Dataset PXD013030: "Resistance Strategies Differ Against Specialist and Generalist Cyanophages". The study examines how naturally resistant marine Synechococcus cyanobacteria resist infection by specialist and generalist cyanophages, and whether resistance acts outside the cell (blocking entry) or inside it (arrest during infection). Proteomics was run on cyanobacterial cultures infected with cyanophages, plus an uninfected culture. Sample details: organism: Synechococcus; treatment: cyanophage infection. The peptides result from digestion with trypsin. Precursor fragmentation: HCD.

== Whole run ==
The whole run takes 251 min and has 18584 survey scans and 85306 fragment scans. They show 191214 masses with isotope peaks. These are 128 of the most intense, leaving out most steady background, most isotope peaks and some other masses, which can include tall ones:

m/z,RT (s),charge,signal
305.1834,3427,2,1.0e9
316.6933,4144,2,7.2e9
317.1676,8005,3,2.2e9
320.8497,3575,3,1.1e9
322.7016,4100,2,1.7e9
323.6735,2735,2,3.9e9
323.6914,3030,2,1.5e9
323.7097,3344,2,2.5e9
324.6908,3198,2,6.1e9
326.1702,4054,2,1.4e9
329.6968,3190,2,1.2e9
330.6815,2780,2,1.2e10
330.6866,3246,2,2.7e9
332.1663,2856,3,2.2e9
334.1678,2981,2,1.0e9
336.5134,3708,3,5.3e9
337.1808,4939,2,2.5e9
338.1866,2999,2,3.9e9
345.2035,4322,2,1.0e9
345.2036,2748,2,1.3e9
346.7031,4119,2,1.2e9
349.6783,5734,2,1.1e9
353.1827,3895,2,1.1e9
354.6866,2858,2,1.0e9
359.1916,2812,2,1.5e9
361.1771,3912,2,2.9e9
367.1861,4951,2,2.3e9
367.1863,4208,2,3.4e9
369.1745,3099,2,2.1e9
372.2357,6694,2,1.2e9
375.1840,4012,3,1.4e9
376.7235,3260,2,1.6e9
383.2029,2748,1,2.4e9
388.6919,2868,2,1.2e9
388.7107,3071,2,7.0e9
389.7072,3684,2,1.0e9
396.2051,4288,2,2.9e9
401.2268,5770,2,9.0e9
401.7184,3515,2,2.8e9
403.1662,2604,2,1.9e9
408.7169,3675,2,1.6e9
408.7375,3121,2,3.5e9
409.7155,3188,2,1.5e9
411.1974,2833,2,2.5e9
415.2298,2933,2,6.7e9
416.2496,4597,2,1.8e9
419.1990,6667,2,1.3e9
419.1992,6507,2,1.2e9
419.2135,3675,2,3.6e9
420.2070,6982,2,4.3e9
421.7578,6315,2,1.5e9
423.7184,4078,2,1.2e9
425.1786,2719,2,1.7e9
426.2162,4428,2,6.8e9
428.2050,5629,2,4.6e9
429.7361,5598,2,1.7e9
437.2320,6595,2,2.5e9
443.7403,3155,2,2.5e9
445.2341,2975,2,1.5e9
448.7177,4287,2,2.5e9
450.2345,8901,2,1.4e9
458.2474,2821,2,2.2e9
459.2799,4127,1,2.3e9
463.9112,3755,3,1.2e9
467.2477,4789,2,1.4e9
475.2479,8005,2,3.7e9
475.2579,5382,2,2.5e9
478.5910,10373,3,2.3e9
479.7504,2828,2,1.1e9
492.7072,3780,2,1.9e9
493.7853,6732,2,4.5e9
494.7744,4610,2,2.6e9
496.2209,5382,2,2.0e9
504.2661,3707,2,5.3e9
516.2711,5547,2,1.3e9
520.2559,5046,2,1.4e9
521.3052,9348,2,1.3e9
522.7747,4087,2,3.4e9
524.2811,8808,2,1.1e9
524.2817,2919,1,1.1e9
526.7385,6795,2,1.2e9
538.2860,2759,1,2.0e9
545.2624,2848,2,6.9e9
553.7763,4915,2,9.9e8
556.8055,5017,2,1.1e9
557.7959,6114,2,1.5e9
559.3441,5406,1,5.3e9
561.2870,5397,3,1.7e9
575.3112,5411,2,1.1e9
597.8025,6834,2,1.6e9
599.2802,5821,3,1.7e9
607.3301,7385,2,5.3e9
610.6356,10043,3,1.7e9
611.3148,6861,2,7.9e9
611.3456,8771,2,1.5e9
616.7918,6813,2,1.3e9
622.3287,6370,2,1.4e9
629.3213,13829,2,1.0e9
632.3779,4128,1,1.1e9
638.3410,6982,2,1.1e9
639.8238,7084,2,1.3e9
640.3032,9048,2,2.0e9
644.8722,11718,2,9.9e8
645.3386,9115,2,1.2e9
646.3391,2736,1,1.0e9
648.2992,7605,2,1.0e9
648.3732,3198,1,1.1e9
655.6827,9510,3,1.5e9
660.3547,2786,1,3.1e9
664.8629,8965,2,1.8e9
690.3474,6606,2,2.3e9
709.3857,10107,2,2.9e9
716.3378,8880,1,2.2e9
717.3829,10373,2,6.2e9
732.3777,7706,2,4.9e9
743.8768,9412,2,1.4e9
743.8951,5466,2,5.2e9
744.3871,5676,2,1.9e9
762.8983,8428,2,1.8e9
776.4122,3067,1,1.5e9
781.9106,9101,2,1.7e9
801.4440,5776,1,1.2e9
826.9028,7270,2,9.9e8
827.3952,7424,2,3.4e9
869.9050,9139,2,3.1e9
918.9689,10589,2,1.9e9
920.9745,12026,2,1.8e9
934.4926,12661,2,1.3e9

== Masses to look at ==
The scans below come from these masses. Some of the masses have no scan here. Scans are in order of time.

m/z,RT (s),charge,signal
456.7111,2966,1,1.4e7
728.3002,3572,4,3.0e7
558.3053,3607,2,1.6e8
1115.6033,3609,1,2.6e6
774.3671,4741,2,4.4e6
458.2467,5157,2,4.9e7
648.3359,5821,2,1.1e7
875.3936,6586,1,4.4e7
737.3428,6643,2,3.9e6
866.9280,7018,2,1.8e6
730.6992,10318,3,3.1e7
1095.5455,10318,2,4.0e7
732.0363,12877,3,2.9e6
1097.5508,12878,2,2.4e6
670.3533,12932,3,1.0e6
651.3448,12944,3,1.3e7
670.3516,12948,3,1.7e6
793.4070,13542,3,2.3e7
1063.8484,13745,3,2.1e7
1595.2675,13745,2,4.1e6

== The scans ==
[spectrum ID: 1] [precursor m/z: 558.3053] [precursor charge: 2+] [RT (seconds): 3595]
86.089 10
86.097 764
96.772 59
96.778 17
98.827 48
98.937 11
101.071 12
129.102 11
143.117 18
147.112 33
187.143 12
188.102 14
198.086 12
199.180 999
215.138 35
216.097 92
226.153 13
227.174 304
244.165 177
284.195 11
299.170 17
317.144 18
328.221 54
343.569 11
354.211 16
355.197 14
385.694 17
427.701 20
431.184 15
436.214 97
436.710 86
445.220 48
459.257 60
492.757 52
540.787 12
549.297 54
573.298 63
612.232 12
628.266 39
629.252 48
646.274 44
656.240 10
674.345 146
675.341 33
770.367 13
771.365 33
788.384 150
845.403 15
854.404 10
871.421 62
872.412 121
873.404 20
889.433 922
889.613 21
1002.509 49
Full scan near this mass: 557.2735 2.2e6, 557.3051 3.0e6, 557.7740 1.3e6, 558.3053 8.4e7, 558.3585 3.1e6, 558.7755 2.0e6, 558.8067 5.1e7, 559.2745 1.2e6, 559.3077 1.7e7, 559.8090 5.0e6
Putative peptide: LITNTNSQPK, very strong
Matched peaks:
86.10,L/I immonium
101.07,Q immonium
129.10,y1-H2O+
147.11,y1+
187.14,internal IT-CO
188.10,internal TN-CO
198.09,internal TN-H2O
199.18,a2+
215.14,internal IT
216.10,internal TN
226.15,y2-H2O+
227.17,b2+
244.17,y2+
317.14,internal TNT
328.22,b3+
354.21,y3-H2O+
355.20,y3-NH3+
385.69,y7-H2O++
431.18,internal TNTN
436.21,y8-H2O++
436.71,y8-NH3++
445.22,y8++
459.26,y4+
492.76,y9-H2O++
549.30,parent-H2O++
573.30,y5+
674.35,y6+
770.37,y7-H2O+
771.37,y7-NH3+
788.38,y7+
871.42,y8-H2O+
872.41,y8-NH3+
889.43,y8+
1002.51,y9+

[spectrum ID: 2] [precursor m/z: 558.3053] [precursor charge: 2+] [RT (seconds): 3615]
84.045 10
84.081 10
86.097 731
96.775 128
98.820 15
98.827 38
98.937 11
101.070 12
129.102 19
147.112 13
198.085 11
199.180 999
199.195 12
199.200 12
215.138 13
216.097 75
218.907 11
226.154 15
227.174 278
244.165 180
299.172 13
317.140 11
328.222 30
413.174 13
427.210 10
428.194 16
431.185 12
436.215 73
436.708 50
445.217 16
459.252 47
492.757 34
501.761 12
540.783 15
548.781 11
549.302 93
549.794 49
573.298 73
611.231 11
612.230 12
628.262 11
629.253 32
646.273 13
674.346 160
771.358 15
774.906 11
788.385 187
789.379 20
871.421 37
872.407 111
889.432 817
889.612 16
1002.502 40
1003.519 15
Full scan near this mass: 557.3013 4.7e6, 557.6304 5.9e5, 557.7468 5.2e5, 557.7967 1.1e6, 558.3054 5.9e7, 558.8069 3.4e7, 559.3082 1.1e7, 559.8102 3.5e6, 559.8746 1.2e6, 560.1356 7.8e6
Same precursor as scan 1 and at about the same time. Recurring here: scan 1's y2+, y4+, y5+, y6+, y7+, y8+, y8++ and y9+.
Putative peptide: LITNTNSQPK, very strong
Matched peaks:
84.05,Q-NH3 immonium
84.08,K-NH3 immonium
86.10,L/I immonium
101.07,Q immonium
129.10,y1-H2O+
147.11,y1+
198.09,internal TN-H2O
199.18,a2+
215.14,internal IT
216.10,internal TN
226.15,y2-H2O+
227.17,b2+
244.17,y2+
328.22,b3+
431.19,internal TNTN
436.22,y8-H2O++
436.71,y8-NH3++
445.22,y8++
459.25,y4+
492.76,y9-H2O++
501.76,y9++
549.30,parent-H2O++
549.79,parent-NH3++
573.30,y5+
674.35,y6+
771.36,y7-NH3+
788.39,y7+
871.42,y8-H2O+
872.41,y8-NH3+
889.43,y8+
1002.50,y9+

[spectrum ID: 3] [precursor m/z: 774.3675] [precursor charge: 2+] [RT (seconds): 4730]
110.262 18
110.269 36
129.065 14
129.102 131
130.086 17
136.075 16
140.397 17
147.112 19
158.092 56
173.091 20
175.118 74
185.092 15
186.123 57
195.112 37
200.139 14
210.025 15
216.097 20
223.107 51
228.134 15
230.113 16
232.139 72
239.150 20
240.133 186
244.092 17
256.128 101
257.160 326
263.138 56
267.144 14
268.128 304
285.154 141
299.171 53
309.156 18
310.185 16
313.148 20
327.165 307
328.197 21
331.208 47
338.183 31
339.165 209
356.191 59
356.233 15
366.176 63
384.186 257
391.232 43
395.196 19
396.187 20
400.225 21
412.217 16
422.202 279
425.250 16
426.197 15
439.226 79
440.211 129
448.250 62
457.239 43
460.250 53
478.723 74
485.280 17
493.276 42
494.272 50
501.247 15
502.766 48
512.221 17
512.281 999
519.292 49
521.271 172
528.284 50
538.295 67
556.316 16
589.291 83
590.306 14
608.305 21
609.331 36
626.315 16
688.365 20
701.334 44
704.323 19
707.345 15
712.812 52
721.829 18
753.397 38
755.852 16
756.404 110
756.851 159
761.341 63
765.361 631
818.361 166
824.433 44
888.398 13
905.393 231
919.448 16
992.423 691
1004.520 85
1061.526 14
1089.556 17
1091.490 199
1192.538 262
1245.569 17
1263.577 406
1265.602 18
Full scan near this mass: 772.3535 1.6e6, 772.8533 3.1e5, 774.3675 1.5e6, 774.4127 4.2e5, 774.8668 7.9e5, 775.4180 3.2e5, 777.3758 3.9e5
Putative peptide: unknown

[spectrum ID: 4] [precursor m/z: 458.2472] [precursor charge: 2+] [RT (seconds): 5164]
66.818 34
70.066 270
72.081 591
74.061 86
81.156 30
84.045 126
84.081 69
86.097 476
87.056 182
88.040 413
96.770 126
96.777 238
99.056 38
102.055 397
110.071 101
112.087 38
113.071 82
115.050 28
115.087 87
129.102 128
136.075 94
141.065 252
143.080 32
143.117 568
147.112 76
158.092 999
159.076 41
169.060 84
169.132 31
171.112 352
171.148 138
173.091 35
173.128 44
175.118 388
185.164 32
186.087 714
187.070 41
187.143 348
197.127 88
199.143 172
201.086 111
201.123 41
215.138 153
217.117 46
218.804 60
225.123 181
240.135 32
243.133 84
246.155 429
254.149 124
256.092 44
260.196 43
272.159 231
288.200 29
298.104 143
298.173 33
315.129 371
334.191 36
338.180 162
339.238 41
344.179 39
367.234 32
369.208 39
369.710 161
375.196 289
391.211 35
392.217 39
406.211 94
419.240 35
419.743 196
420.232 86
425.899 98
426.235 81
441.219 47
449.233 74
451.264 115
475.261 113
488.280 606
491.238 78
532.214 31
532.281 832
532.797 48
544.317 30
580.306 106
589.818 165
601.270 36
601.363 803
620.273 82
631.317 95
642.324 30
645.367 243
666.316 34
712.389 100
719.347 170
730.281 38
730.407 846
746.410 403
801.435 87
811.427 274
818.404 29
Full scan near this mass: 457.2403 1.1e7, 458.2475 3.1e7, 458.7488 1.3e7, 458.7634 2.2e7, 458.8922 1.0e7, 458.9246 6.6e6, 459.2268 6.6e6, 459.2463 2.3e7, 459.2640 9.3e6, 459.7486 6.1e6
Putative peptide: GGAEALQ[Deamidated]LR, moderate; GGAELAQ[Deamidated]LR, very weak
The order of two neighbouring residues is in doubt.
Matched peaks, assuming the first:
84.05,E-H2O immonium
86.10,L/I immonium
87.06,a2+
102.06,E immonium
112.09,R-NH3 immonium
115.05,b2+
158.09,a3+
175.12,y1+
186.09,b3+
288.20,y2+
315.13,b4+
392.22,y7-H2O++
601.36,y5+
712.39,y6-H2O+
730.41,y6+

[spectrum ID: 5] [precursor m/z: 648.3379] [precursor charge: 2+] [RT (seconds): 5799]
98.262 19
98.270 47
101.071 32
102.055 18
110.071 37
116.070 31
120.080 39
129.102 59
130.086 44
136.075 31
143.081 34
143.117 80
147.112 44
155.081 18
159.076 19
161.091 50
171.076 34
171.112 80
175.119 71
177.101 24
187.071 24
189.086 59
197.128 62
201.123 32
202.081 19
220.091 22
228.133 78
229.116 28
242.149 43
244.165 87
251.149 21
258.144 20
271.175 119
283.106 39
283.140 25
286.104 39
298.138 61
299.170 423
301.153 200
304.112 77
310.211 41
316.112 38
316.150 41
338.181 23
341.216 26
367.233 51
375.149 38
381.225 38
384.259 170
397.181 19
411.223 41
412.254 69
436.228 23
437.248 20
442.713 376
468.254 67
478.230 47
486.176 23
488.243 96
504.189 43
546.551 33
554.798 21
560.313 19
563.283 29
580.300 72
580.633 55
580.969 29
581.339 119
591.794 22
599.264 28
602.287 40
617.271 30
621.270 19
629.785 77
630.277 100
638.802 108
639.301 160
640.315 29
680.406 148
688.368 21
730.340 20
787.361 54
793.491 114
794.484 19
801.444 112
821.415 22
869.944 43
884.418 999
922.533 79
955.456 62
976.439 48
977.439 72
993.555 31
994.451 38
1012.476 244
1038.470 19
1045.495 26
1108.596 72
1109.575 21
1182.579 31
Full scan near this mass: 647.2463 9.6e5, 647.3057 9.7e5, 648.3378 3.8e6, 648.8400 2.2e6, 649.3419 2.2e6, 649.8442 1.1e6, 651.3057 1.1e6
Putative peptide: IGIGAPGQNPSER, very strong
Matched peaks:
101.07,Q immonium
102.06,E immonium
143.12,a2+
171.11,b2+
175.12,y1+
228.13,internal GIG
242.15,internal IGA
283.14,internal PGQ
299.17,internal GIGA
341.22,b4+
384.26,a5+
397.18,internal PGQN
412.25,b5+
442.71,y8++
478.23,y9++
488.24,y4+
563.28,y11++
591.79,y12++
602.29,y5+
730.34,y6+
787.36,y7+
884.42,y8+
955.46,y9+
1012.48,y10+
1182.58,y12+

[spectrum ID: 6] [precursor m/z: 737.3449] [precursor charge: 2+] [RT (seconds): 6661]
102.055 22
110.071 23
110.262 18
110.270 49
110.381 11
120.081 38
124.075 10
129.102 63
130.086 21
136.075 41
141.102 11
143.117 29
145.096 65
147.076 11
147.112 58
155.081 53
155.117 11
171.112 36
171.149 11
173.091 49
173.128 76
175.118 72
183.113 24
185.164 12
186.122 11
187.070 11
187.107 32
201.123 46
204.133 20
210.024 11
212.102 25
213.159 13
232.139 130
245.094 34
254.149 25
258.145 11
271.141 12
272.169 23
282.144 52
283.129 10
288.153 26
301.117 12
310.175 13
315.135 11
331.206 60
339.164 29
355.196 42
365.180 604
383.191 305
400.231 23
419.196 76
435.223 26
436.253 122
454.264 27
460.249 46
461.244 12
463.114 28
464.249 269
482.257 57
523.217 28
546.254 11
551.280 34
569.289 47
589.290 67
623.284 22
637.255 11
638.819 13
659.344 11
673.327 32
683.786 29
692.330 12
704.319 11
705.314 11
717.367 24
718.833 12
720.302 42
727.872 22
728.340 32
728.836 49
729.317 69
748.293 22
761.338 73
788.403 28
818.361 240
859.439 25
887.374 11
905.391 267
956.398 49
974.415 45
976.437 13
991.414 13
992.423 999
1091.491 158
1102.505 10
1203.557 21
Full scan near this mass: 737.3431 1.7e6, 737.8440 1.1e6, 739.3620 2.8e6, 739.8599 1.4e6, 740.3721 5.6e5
Putative peptide: [Gln->pyro-Glu]-QVATVSSGGDEEVGR, very strong
Matched peaks:
102.06,E immonium
143.12,internal VA-CO
145.10,internal AT-CO
155.08,internal AT-H2O
171.11,internal VA
173.09,internal AT
173.13,internal TV-CO
175.12,y1+
183.11,a2+
187.11,internal VS
201.12,internal TV
232.14,y2+
254.15,a3+
282.14,b3+
288.15,internal TVS
331.21,y3+
355.20,a4+
365.18,b4-H2O+
383.19,b4+
454.26,a5+
460.25,y4+
464.25,b5-H2O+
482.26,b5+
546.25,y11++
551.28,b6-H2O+
569.29,b6+
589.29,y5+
623.28,y13-H2O++
704.32,y6+
728.34,parent-H2O++
728.84,parent-H2O++ 13C
761.34,y7+
818.36,y8+
887.37,y9-H2O+
905.39,y9+
974.42,y10-H2O+
992.42,y10+
1091.49,y11+

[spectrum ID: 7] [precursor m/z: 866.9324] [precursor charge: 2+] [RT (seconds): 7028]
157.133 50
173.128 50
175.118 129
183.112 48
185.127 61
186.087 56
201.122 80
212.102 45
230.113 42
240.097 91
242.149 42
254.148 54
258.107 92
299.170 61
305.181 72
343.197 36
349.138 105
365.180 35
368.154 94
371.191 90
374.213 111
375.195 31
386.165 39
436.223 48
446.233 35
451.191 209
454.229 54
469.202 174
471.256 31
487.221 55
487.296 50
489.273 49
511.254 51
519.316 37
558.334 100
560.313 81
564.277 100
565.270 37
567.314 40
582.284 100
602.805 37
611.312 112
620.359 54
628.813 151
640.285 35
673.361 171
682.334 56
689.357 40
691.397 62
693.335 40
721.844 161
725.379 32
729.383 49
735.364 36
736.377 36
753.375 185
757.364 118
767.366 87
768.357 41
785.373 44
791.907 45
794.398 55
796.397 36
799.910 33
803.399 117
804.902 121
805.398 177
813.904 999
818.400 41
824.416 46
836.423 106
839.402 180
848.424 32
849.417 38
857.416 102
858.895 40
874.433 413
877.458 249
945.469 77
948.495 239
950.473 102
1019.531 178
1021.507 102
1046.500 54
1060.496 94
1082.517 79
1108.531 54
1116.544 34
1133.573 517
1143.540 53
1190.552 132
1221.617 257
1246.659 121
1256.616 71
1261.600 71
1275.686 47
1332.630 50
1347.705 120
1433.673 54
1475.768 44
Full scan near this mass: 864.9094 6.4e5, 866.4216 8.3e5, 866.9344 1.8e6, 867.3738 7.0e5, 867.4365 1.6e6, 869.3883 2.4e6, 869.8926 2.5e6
Putative peptide: EQQTINAAGEATTLSAK, strong
Matched peaks:
201.12,y2-NH3+
230.11,a2+
240.10,b2-H2O+
258.11,b2+
299.17,internal INA
305.18,y3+
343.20,internal QTI
368.15,b3-H2O+
386.17,b3+
469.20,b4-H2O+
471.26,internal QQTI
519.32,y5+
582.28,b5-H2O+
620.36,y6+
691.40,y7+
729.38,y15-H2O++
767.37,b7-H2O+
785.37,b7+
877.46,y9+
948.50,y10+
1019.53,y11+
1116.54,y12-NH3+
1133.57,y12+
1246.66,y13+
1347.71,y14+
1475.77,y15+

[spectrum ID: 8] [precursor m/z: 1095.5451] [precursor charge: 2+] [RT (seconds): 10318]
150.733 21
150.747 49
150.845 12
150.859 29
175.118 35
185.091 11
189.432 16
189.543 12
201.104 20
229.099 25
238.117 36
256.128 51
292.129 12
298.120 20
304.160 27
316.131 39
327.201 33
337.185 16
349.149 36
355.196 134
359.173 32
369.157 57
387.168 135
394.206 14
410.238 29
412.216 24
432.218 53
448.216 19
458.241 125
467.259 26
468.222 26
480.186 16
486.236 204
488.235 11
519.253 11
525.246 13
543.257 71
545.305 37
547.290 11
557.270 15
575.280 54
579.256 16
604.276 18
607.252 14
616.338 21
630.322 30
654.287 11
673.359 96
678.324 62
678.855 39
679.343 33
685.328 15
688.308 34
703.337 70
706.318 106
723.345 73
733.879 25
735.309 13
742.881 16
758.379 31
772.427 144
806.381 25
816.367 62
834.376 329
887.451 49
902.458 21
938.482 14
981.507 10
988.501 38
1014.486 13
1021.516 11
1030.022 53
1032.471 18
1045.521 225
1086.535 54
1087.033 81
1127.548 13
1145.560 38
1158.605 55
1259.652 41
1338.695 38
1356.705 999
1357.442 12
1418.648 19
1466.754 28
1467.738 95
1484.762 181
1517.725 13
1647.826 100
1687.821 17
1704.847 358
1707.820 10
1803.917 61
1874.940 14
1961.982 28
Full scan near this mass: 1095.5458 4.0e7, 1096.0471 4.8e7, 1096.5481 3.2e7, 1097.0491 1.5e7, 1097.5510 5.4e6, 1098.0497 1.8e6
Putative peptide: MPSAVGYQPTLGTDVGALQER, very strong
Matched peaks:
175.12,y1+
185.09,internal PS
201.10,a2+
229.10,b2+
238.12,internal PSA-H2O
256.13,internal PSA
292.13,internal YQ
298.12,b3-H2O+
304.16,y2+
316.13,b3+
349.15,internal GYQ
355.20,internal PSAV
359.17,a4+
369.16,b4-H2O+
387.17,b4+
412.22,internal PSAVG
432.22,y3+
448.22,internal VGYQ
458.24,a5+
468.22,b5-H2O+
486.24,b5+
525.25,b6-H2O+
543.26,b6+
545.31,y4+
575.28,internal PSAVGY
616.34,y5+
673.36,y6+
678.32,a7+
678.86,y13++
688.31,b7-H2O+
706.32,b7+
733.88,y14-H2O++
742.88,y14++
772.43,y7+
806.38,a8+
816.37,b8-H2O+
834.38,b8+
887.45,y8+
902.46,y17++
988.50,y9+
1021.52,y20-NH3++
1030.02,y20++
1032.47,b10+
1045.52,y10+
1086.54,parent-H2O++
1087.03,parent-NH3++
1127.55,b11-H2O+
1145.56,b11+
1158.61,y11+
1259.65,y12+
1338.70,y13-H2O+
1356.71,y13+
1418.65,b14+
1466.75,y14-H2O+
1467.74,y14-NH3+
1484.76,y14+
1517.73,b15+
1647.83,y15+
1687.82,y16-NH3+
1704.85,y16+
1803.92,y17+
1874.94,y18+
1961.98,y19+

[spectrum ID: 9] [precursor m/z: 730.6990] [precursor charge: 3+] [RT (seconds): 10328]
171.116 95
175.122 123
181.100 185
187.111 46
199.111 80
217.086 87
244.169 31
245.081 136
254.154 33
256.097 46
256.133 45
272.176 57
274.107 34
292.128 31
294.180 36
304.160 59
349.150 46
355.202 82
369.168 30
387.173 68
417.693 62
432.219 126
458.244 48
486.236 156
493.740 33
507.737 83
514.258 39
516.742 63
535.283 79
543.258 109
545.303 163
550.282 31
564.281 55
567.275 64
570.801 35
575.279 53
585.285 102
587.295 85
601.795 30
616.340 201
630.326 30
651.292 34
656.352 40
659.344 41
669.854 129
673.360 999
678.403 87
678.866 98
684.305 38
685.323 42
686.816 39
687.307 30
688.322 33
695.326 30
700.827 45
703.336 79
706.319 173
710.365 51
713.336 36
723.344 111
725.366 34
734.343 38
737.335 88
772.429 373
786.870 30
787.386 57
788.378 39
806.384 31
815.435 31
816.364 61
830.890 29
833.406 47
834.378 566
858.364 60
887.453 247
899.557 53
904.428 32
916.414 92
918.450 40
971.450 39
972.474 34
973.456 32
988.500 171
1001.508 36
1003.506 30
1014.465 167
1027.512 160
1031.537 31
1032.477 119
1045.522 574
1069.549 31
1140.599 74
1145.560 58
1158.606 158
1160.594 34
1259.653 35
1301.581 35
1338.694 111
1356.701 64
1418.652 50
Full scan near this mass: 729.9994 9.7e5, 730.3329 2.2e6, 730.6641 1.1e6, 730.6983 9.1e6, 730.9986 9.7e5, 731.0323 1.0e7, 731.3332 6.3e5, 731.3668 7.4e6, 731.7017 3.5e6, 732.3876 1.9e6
Same neutral mass as scan 8, in a different charge state and at about the same time. Shared peaks include that scan's y6+, y7+, y8+, y9+, y10+, y11+, y12+ and y13+.
Putative peptide: MPSAVGYQPTLGTDVGALQER, strong
Matched peaks:
292.13,internal YQ
304.16,y2+
349.15,internal GYQ
432.22,y3+
458.24,a5+
486.24,b5+
514.26,y10-H2O++
543.26,b6+
545.30,y4+
570.80,y11-H2O++
575.28,internal PSAVGY
585.29,internal PTLGTD
616.34,y5+
630.33,y12++
669.85,y13-H2O++
673.36,y6+
706.32,b7+
772.43,y7+
806.38,a8+
816.36,b8-H2O+
834.38,b8+
887.45,y8+
988.50,y9+
1014.47,b10-H2O+
1027.51,y10-H2O+
1032.48,b10+
1045.52,y10+
1140.60,y11-H2O+
1145.56,b11+
1158.61,y11+
1259.65,y12+
1338.69,y13-H2O+
1356.70,y13+
1418.65,b14+

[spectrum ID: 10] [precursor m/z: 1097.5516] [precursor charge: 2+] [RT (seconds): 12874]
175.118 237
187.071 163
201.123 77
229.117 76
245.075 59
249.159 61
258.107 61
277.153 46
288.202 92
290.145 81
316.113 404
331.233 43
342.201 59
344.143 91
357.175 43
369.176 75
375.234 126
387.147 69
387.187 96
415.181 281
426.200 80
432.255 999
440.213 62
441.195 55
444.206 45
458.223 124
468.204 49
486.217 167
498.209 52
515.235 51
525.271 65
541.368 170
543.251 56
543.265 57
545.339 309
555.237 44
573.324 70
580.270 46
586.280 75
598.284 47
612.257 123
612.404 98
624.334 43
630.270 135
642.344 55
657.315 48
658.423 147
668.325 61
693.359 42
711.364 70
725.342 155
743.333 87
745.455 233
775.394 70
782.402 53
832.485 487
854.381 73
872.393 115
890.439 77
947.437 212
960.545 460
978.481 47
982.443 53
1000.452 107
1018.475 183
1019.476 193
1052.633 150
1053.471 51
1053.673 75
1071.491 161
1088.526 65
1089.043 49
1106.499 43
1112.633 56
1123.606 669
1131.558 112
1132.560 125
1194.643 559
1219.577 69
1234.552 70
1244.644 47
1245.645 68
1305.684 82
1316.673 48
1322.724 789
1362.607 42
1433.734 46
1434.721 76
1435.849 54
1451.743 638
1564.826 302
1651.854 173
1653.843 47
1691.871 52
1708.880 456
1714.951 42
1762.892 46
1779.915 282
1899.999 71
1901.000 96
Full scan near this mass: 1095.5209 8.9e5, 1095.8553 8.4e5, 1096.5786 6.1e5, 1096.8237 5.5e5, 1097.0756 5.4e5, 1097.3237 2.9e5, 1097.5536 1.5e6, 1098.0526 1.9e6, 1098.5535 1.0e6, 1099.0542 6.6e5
Putative peptide: ADEVAGSLEQAYQSSLIGSIR, very strong
Matched peaks:
175.12,y1+
187.07,b2+
201.12,internal SL
229.12,internal EV
245.08,internal DE
258.11,internal EQ
288.20,y2+
316.11,b3+
344.14,internal DEV
357.18,internal EVAG
375.23,y3+
387.19,a4+
415.18,b4+
432.26,y4+
458.22,a5+
468.20,b5-H2O+
486.22,b5+
545.34,y5+
612.26,b7-H2O+
630.27,b7+
658.42,y6+
725.34,b8-H2O+
745.46,y7+
832.49,y8+
854.38,b9-H2O+
872.39,b9+
960.55,y9+
982.44,b10-H2O+
1000.45,b10+
1053.47,b11-H2O+
1071.49,b11+
1089.04,parent-NH3++
1123.61,y10+
1194.64,y11+
1234.55,b12+
1305.68,y12-NH3+
1362.61,b13+
1433.73,y13-H2O+
1434.72,y13-NH3+
1451.74,y13+
1564.83,y14+
1651.85,y15+
1708.88,y16+
1762.89,y17-NH3+
1779.92,y17+

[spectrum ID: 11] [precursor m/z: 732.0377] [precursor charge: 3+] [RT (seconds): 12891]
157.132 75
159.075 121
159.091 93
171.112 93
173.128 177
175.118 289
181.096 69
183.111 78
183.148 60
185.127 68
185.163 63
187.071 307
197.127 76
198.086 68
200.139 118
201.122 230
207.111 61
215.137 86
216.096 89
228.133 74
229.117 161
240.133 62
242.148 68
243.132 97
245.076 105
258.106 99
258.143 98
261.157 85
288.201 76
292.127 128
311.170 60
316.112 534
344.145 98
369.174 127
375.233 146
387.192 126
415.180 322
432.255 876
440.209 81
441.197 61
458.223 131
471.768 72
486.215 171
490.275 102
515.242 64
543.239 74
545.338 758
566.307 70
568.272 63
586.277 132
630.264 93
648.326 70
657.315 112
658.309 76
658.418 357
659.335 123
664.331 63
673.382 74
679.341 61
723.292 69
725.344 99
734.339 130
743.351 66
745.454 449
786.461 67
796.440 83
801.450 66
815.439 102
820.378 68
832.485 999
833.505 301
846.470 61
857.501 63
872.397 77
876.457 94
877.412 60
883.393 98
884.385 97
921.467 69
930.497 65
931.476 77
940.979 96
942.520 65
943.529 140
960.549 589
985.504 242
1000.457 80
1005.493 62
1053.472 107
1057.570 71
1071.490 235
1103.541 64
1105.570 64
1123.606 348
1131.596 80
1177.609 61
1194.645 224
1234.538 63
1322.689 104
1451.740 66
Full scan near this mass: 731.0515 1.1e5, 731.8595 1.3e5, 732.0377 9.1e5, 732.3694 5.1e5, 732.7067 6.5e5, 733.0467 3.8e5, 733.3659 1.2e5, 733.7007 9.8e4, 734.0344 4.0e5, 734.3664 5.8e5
Same neutral mass as scan 10, at another charge and at about the same time. Recurring here: scan 10's y5+, y6+, y7+, y8+, y9+, y10+, y11+ and y13+.
Putative peptide: ADEVAGSLEQAYQSSLIGSIR, very strong
Matched peaks:
159.08,a2+
171.11,internal VA
173.13,internal SL-CO
175.12,y1+
183.11,internal SL-H2O
187.07,b2+
198.09,internal QS-H2O
201.12,internal SL
215.14,internal LE-CO
216.10,internal QS
228.13,internal VAG
229.12,internal EV
240.13,internal GSL-H2O
243.13,internal LE
245.08,internal DE
258.11,internal EQ
258.14,internal GSL
288.20,y2+
292.13,internal YQ
316.11,b3+
344.15,internal DEV
375.23,y3+
415.18,b4+
432.26,y4+
458.22,a5+
471.77,y9-H2O++
486.22,b5+
515.24,a6+
543.24,b6+
545.34,y5+
630.26,b7+
658.42,y6+
725.34,b8-H2O+
743.35,b8+
745.45,y7+
832.49,y8+
872.40,b9+
931.48,y18-NH3++
960.55,y9+
1000.46,b10+
1053.47,b11-H2O+
1071.49,b11+
1123.61,y10+
1177.61,y11-NH3+
1194.65,y11+
1322.69,y12+
1451.74,y13+

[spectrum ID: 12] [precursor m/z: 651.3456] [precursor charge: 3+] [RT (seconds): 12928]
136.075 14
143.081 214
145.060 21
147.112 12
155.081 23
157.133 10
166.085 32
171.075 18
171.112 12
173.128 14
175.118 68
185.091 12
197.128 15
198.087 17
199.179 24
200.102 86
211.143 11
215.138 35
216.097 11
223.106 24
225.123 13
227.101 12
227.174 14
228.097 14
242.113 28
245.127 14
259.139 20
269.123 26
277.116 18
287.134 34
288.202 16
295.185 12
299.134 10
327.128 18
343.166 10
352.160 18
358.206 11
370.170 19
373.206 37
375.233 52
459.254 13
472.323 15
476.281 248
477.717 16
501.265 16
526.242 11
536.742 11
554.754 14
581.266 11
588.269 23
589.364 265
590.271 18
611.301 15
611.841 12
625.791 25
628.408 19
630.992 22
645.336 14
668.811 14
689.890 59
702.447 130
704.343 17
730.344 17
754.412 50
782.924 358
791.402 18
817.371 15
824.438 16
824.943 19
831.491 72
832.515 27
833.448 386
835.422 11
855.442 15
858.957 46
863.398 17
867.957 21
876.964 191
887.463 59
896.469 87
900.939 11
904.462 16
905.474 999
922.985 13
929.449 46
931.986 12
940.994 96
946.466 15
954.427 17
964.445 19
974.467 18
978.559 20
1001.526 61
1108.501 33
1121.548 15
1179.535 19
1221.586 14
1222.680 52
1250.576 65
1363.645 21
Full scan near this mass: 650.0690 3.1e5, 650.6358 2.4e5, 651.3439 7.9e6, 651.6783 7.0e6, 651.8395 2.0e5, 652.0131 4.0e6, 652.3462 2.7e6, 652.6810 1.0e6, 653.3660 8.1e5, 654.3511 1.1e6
Putative peptide: AAGSTGERPFFEIITSIR, very strong
Matched peaks:
143.08,b2+
145.06,internal GS
175.12,y1+
197.13,internal IT-H2O
198.09,internal AGS-H2O
199.18,internal II-CO
200.10,b3+
215.14,internal IT
216.10,internal AGS
227.17,internal II
245.13,internal PF
259.14,a4+
269.12,b4-H2O+
277.12,internal FE
287.13,b4+
288.20,y2+
295.19,y5++
358.21,y3-NH3+
370.17,b5-H2O+
375.23,y3+
459.25,y4-NH3+
476.28,y4+
589.36,y5+
611.84,y10++
625.79,b12++
645.34,parent-H2O+++
689.89,y11++
702.45,y6+
730.34,b8+
754.41,y12++
782.92,y13++
824.44,y14-H2O++
824.94,y14-H2O++ 13C
831.49,y7+
833.45,y14++
867.96,y15-H2O++
876.96,y15++
896.47,y16-H2O++
905.47,y16++
931.99,y17-H2O++
940.99,y17++
946.47,a10+
974.47,b10+
978.56,y8+
1222.68,y10+
1250.58,b12+

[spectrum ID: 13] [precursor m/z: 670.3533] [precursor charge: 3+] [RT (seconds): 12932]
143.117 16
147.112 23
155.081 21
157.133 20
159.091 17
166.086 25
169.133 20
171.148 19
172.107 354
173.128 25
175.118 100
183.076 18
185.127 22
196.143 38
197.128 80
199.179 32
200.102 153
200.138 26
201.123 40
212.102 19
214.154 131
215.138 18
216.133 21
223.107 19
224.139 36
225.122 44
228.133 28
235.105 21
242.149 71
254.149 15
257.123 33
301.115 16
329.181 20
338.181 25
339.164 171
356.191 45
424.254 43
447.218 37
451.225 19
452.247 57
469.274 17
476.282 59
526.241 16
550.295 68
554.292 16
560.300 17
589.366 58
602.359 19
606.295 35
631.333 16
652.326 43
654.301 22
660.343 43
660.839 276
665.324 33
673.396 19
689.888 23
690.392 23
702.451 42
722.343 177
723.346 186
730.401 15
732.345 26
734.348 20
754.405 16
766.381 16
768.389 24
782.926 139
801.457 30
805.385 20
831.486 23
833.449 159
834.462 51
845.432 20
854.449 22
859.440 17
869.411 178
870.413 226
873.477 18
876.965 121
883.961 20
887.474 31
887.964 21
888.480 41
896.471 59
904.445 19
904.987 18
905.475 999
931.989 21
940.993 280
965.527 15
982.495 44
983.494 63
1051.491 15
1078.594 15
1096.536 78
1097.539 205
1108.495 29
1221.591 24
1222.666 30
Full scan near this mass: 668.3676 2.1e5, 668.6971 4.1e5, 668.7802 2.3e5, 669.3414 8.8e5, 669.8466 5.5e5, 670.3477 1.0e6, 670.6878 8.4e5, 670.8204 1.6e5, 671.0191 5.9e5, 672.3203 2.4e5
Compared with scan 12, the neutral mass is about 57.02 Da heavier. The peaks in common include scan 12's y7+, y10+, y11++, y13++, y14++, y15++, y16++ and y17++. Shifted by that mass, divided by the ion's charge: scan 12's b2+ to 200.10, b3+ to 257.12, b12++ to 654.30.
Putative peptide: [Carbamidomethyl]-AAGSTGERPFFEIITSIR, moderate
Matched peaks:
172.11,a2+
173.13,internal SI-CO
175.12,y1+
197.13,internal IT-H2O
200.10,b2+
201.12,internal SI
215.14,internal IT
257.12,b3+
476.28,y4+
589.37,y5+
654.30,b12++
689.89,y11++
690.39,y11++ 13C
702.45,y6+
782.93,y13++
831.49,y7+
833.45,y14++
876.97,y15++
896.47,y16-H2O++
905.48,y16++
931.99,y17-H2O++
940.99,y17++
1222.67,y10+

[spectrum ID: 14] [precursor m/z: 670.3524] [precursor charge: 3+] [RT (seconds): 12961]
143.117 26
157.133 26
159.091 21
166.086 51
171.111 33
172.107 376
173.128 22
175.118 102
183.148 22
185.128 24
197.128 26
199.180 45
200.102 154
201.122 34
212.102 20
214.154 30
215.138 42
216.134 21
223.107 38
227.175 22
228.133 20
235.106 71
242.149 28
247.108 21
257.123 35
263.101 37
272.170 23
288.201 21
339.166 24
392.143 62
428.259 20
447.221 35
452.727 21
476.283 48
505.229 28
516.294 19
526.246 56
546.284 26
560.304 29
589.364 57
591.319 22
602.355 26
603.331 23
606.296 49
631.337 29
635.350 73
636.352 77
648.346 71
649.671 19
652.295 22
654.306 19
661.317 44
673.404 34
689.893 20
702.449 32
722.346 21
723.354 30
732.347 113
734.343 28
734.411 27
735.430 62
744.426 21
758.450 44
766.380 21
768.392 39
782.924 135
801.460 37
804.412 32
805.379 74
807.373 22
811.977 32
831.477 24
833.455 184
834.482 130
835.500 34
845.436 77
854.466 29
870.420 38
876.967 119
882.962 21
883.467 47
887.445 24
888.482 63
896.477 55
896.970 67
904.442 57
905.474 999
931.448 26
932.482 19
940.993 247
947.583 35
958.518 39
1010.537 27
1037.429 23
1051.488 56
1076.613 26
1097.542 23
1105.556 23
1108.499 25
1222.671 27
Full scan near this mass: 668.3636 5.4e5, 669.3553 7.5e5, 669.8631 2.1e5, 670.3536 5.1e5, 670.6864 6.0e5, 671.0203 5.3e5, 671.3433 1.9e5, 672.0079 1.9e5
Compared with scan 12, this peptide measures about 57.02 Da heavier. The peaks in common include scan 12's y6+, y10+, y11++, y13++, y14++, y15++, y16++ and y17++. Shifted by that mass, divided by the ion's charge: that scan's b2+ to 200.10, b3+ to 257.12, b12++ to 654.31.
Putative peptide: [Carbamidomethyl]-AAGSTGERPFFEIITSIR, moderate
Matched peaks:
172.11,a2+
173.13,internal SI-CO
175.12,y1+
197.13,internal IT-H2O
199.18,internal II-CO
200.10,b2+
201.12,internal SI
215.14,internal IT
227.18,internal II
257.12,b3+
288.20,y2+
476.28,y4+
589.36,y5+
603.33,y10-NH3++
654.31,b12++
689.89,y11++
702.45,y6+
782.92,y13++
833.46,y14++
876.97,y15++
896.48,y16-H2O++
896.97,y16-NH3++
905.47,y16++
932.48,y17-NH3++
940.99,y17++
1222.67,y10+

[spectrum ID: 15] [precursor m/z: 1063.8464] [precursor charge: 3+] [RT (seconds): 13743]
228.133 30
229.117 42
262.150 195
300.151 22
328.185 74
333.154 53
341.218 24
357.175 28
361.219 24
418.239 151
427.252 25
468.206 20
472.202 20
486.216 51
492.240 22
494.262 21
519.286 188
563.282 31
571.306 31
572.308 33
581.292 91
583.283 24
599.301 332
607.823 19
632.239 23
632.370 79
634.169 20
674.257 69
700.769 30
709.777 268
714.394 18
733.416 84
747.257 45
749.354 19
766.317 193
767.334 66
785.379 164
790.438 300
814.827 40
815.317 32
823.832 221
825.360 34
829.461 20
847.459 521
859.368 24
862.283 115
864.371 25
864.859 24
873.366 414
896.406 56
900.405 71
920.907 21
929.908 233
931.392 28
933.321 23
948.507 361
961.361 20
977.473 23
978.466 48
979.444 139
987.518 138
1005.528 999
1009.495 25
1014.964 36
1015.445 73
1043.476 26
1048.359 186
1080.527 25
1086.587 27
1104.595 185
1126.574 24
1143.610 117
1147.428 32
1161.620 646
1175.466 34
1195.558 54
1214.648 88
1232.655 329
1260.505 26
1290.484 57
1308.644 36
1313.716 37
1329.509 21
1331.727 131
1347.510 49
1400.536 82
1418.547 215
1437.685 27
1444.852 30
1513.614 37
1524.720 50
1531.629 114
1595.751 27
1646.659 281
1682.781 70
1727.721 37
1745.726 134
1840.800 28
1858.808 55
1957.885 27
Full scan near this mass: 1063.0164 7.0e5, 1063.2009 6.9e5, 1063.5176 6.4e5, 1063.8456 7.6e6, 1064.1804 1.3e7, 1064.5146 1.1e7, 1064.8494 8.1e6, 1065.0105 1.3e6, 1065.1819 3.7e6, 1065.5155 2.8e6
Putative peptide: TTGPEIWN[Deamidated]DC[Carbamidomethyl]DGAIDVLVAGVGTGGTITGVSR, very strong
Matched peaks:
228.13,internal VAG
229.12,internal ID
262.15,y2+
328.19,internal IDV
341.22,internal LVAG
357.18,b4+
361.22,y3+
418.24,y4+
427.25,internal DVLV
468.21,b5-H2O+
486.22,b5+
494.26,y11-H2O++
519.29,y5+
571.31,a6+
572.31,y13-H2O++
581.29,b6-H2O+
599.30,b6+
607.82,y14-H2O++
632.37,y6+
714.39,y16-NH3++
733.42,y7+
785.38,b7+
790.44,y8+
847.46,y9+
900.41,b8+
948.51,y10+
977.47,y29+++
987.52,y11-H2O+
1005.53,y11+
1086.59,y12-H2O+
1104.60,y12+
1143.61,y13-H2O+
1161.62,y13+
1175.47,b10+
1214.65,y14-H2O+
1232.66,y14+
1290.48,b11+
1313.72,y15-H2O+
1329.51,b12-H2O+
1331.73,y15+
1347.51,b12+
1400.54,b13-H2O+
1418.55,b13+
1513.61,b14-H2O+
1531.63,b14+
1646.66,b15+
1727.72,b16-H2O+
1745.73,b16+
1840.80,b17-H2O+
1858.81,b17+
1957.89,b18+

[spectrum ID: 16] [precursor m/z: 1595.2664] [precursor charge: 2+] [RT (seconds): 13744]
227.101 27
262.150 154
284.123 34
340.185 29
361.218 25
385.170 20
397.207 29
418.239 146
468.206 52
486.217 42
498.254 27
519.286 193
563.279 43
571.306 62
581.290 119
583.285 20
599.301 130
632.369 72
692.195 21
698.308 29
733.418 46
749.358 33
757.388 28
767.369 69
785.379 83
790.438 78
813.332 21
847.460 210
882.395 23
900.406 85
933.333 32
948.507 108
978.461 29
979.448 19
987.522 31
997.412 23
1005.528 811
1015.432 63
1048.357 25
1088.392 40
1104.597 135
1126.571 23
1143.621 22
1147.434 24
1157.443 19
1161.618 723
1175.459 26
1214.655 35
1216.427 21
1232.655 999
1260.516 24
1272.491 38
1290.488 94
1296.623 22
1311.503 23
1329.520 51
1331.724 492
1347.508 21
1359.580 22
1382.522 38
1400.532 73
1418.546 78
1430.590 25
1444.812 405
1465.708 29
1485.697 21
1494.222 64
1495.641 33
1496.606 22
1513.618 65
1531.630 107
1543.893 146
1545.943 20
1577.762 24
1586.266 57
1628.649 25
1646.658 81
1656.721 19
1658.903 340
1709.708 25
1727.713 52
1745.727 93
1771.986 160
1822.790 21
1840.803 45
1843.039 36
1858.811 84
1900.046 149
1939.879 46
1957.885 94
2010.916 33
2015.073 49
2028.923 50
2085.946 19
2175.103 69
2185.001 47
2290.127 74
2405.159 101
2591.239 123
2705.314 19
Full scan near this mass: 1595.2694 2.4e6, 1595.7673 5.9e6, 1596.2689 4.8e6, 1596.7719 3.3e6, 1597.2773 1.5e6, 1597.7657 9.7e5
The same neutral mass as scan 15, at another charge and at about the same time. Recurring here: scan 15's y8+, y9+, y10+, y11+, y12+, y13+, y14+ and y15+.
Putative peptide: TTGPEIWN[Deamidated]DC[Carbamidomethyl]DGAIDVLVAGVGTGGTITGVSR, very strong
Matched peaks:
227.10,internal PE
262.15,y2+
284.12,internal GPE
340.19,internal PEI
361.22,y3+
385.17,internal TGPE
397.21,internal GPEI
418.24,y4+
468.21,b5-H2O+
486.22,b5+
519.29,y5+
571.31,a6+
581.29,b6-H2O+
599.30,b6+
632.37,y6+
733.42,y7+
757.39,a7+
767.37,b7-H2O+
785.38,b7+
790.44,y8+
847.46,y9+
882.40,b8-H2O+
900.41,b8+
948.51,y10+
987.52,y11-H2O+
1005.53,y11+
1015.43,b9+
1104.60,y12+
1157.44,b10-H2O+
1161.62,y13+
1175.46,b10+
1214.66,y14-H2O+
1232.66,y14+
1290.49,b11+
1331.72,y15+
1347.51,b12+
1400.53,b13-H2O+
1418.55,b13+
1444.81,y16+
1465.71,y29++
1485.70,y30-NH3++
1494.22,y30++
1513.62,b14-H2O+
1531.63,b14+
1586.27,parent-H2O++
1628.65,b15-H2O+
1646.66,b15+
1658.90,y18+
1727.71,b16-H2O+
1745.73,b16+
1771.99,y19+
1840.80,b17-H2O+
1858.81,b17+
1900.05,y21+
1939.88,b18-H2O+
1957.89,b18+
2010.92,b19-H2O+
2015.07,y22+
2028.92,b19+
2085.95,b20+
2175.10,y23+
2185.00,b21+
2290.13,y24+
2405.16,y25+
2591.24,y26+

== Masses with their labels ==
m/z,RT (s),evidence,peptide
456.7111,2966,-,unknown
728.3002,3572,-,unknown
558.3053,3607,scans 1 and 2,LITNTNSQPK
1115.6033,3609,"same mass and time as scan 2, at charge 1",LITNTNSQPK
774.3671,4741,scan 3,unknown
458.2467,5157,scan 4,GGAEALQ[Deamidated]LR (uncertain)
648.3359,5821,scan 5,IGIGAPGQNPSER
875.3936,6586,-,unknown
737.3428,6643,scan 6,[Gln->pyro-Glu]-QVATVSSGGDEEVGR
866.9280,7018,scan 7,EQQTINAAGEATTLSAK
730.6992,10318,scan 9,MPSAVGYQPTLGTDVGALQER
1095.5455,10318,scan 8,MPSAVGYQPTLGTDVGALQER
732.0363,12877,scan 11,ADEVAGSLEQAYQSSLIGSIR
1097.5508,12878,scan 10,ADEVAGSLEQAYQSSLIGSIR
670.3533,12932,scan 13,[Carbamidomethyl]-AAGSTGERPFFEIITSIR (uncertain)
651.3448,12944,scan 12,AAGSTGERPFFEIITSIR
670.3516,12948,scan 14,[Carbamidomethyl]-AAGSTGERPFFEIITSIR (uncertain)
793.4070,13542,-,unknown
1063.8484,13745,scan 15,TTGPEIWN[Deamidated]DC[Carbamidomethyl]DGAIDVLVAGVGTGGTITGVSR
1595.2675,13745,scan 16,TTGPEIWN[Deamidated]DC[Carbamidomethyl]DGAIDVLVAGVGTGGTITGVSR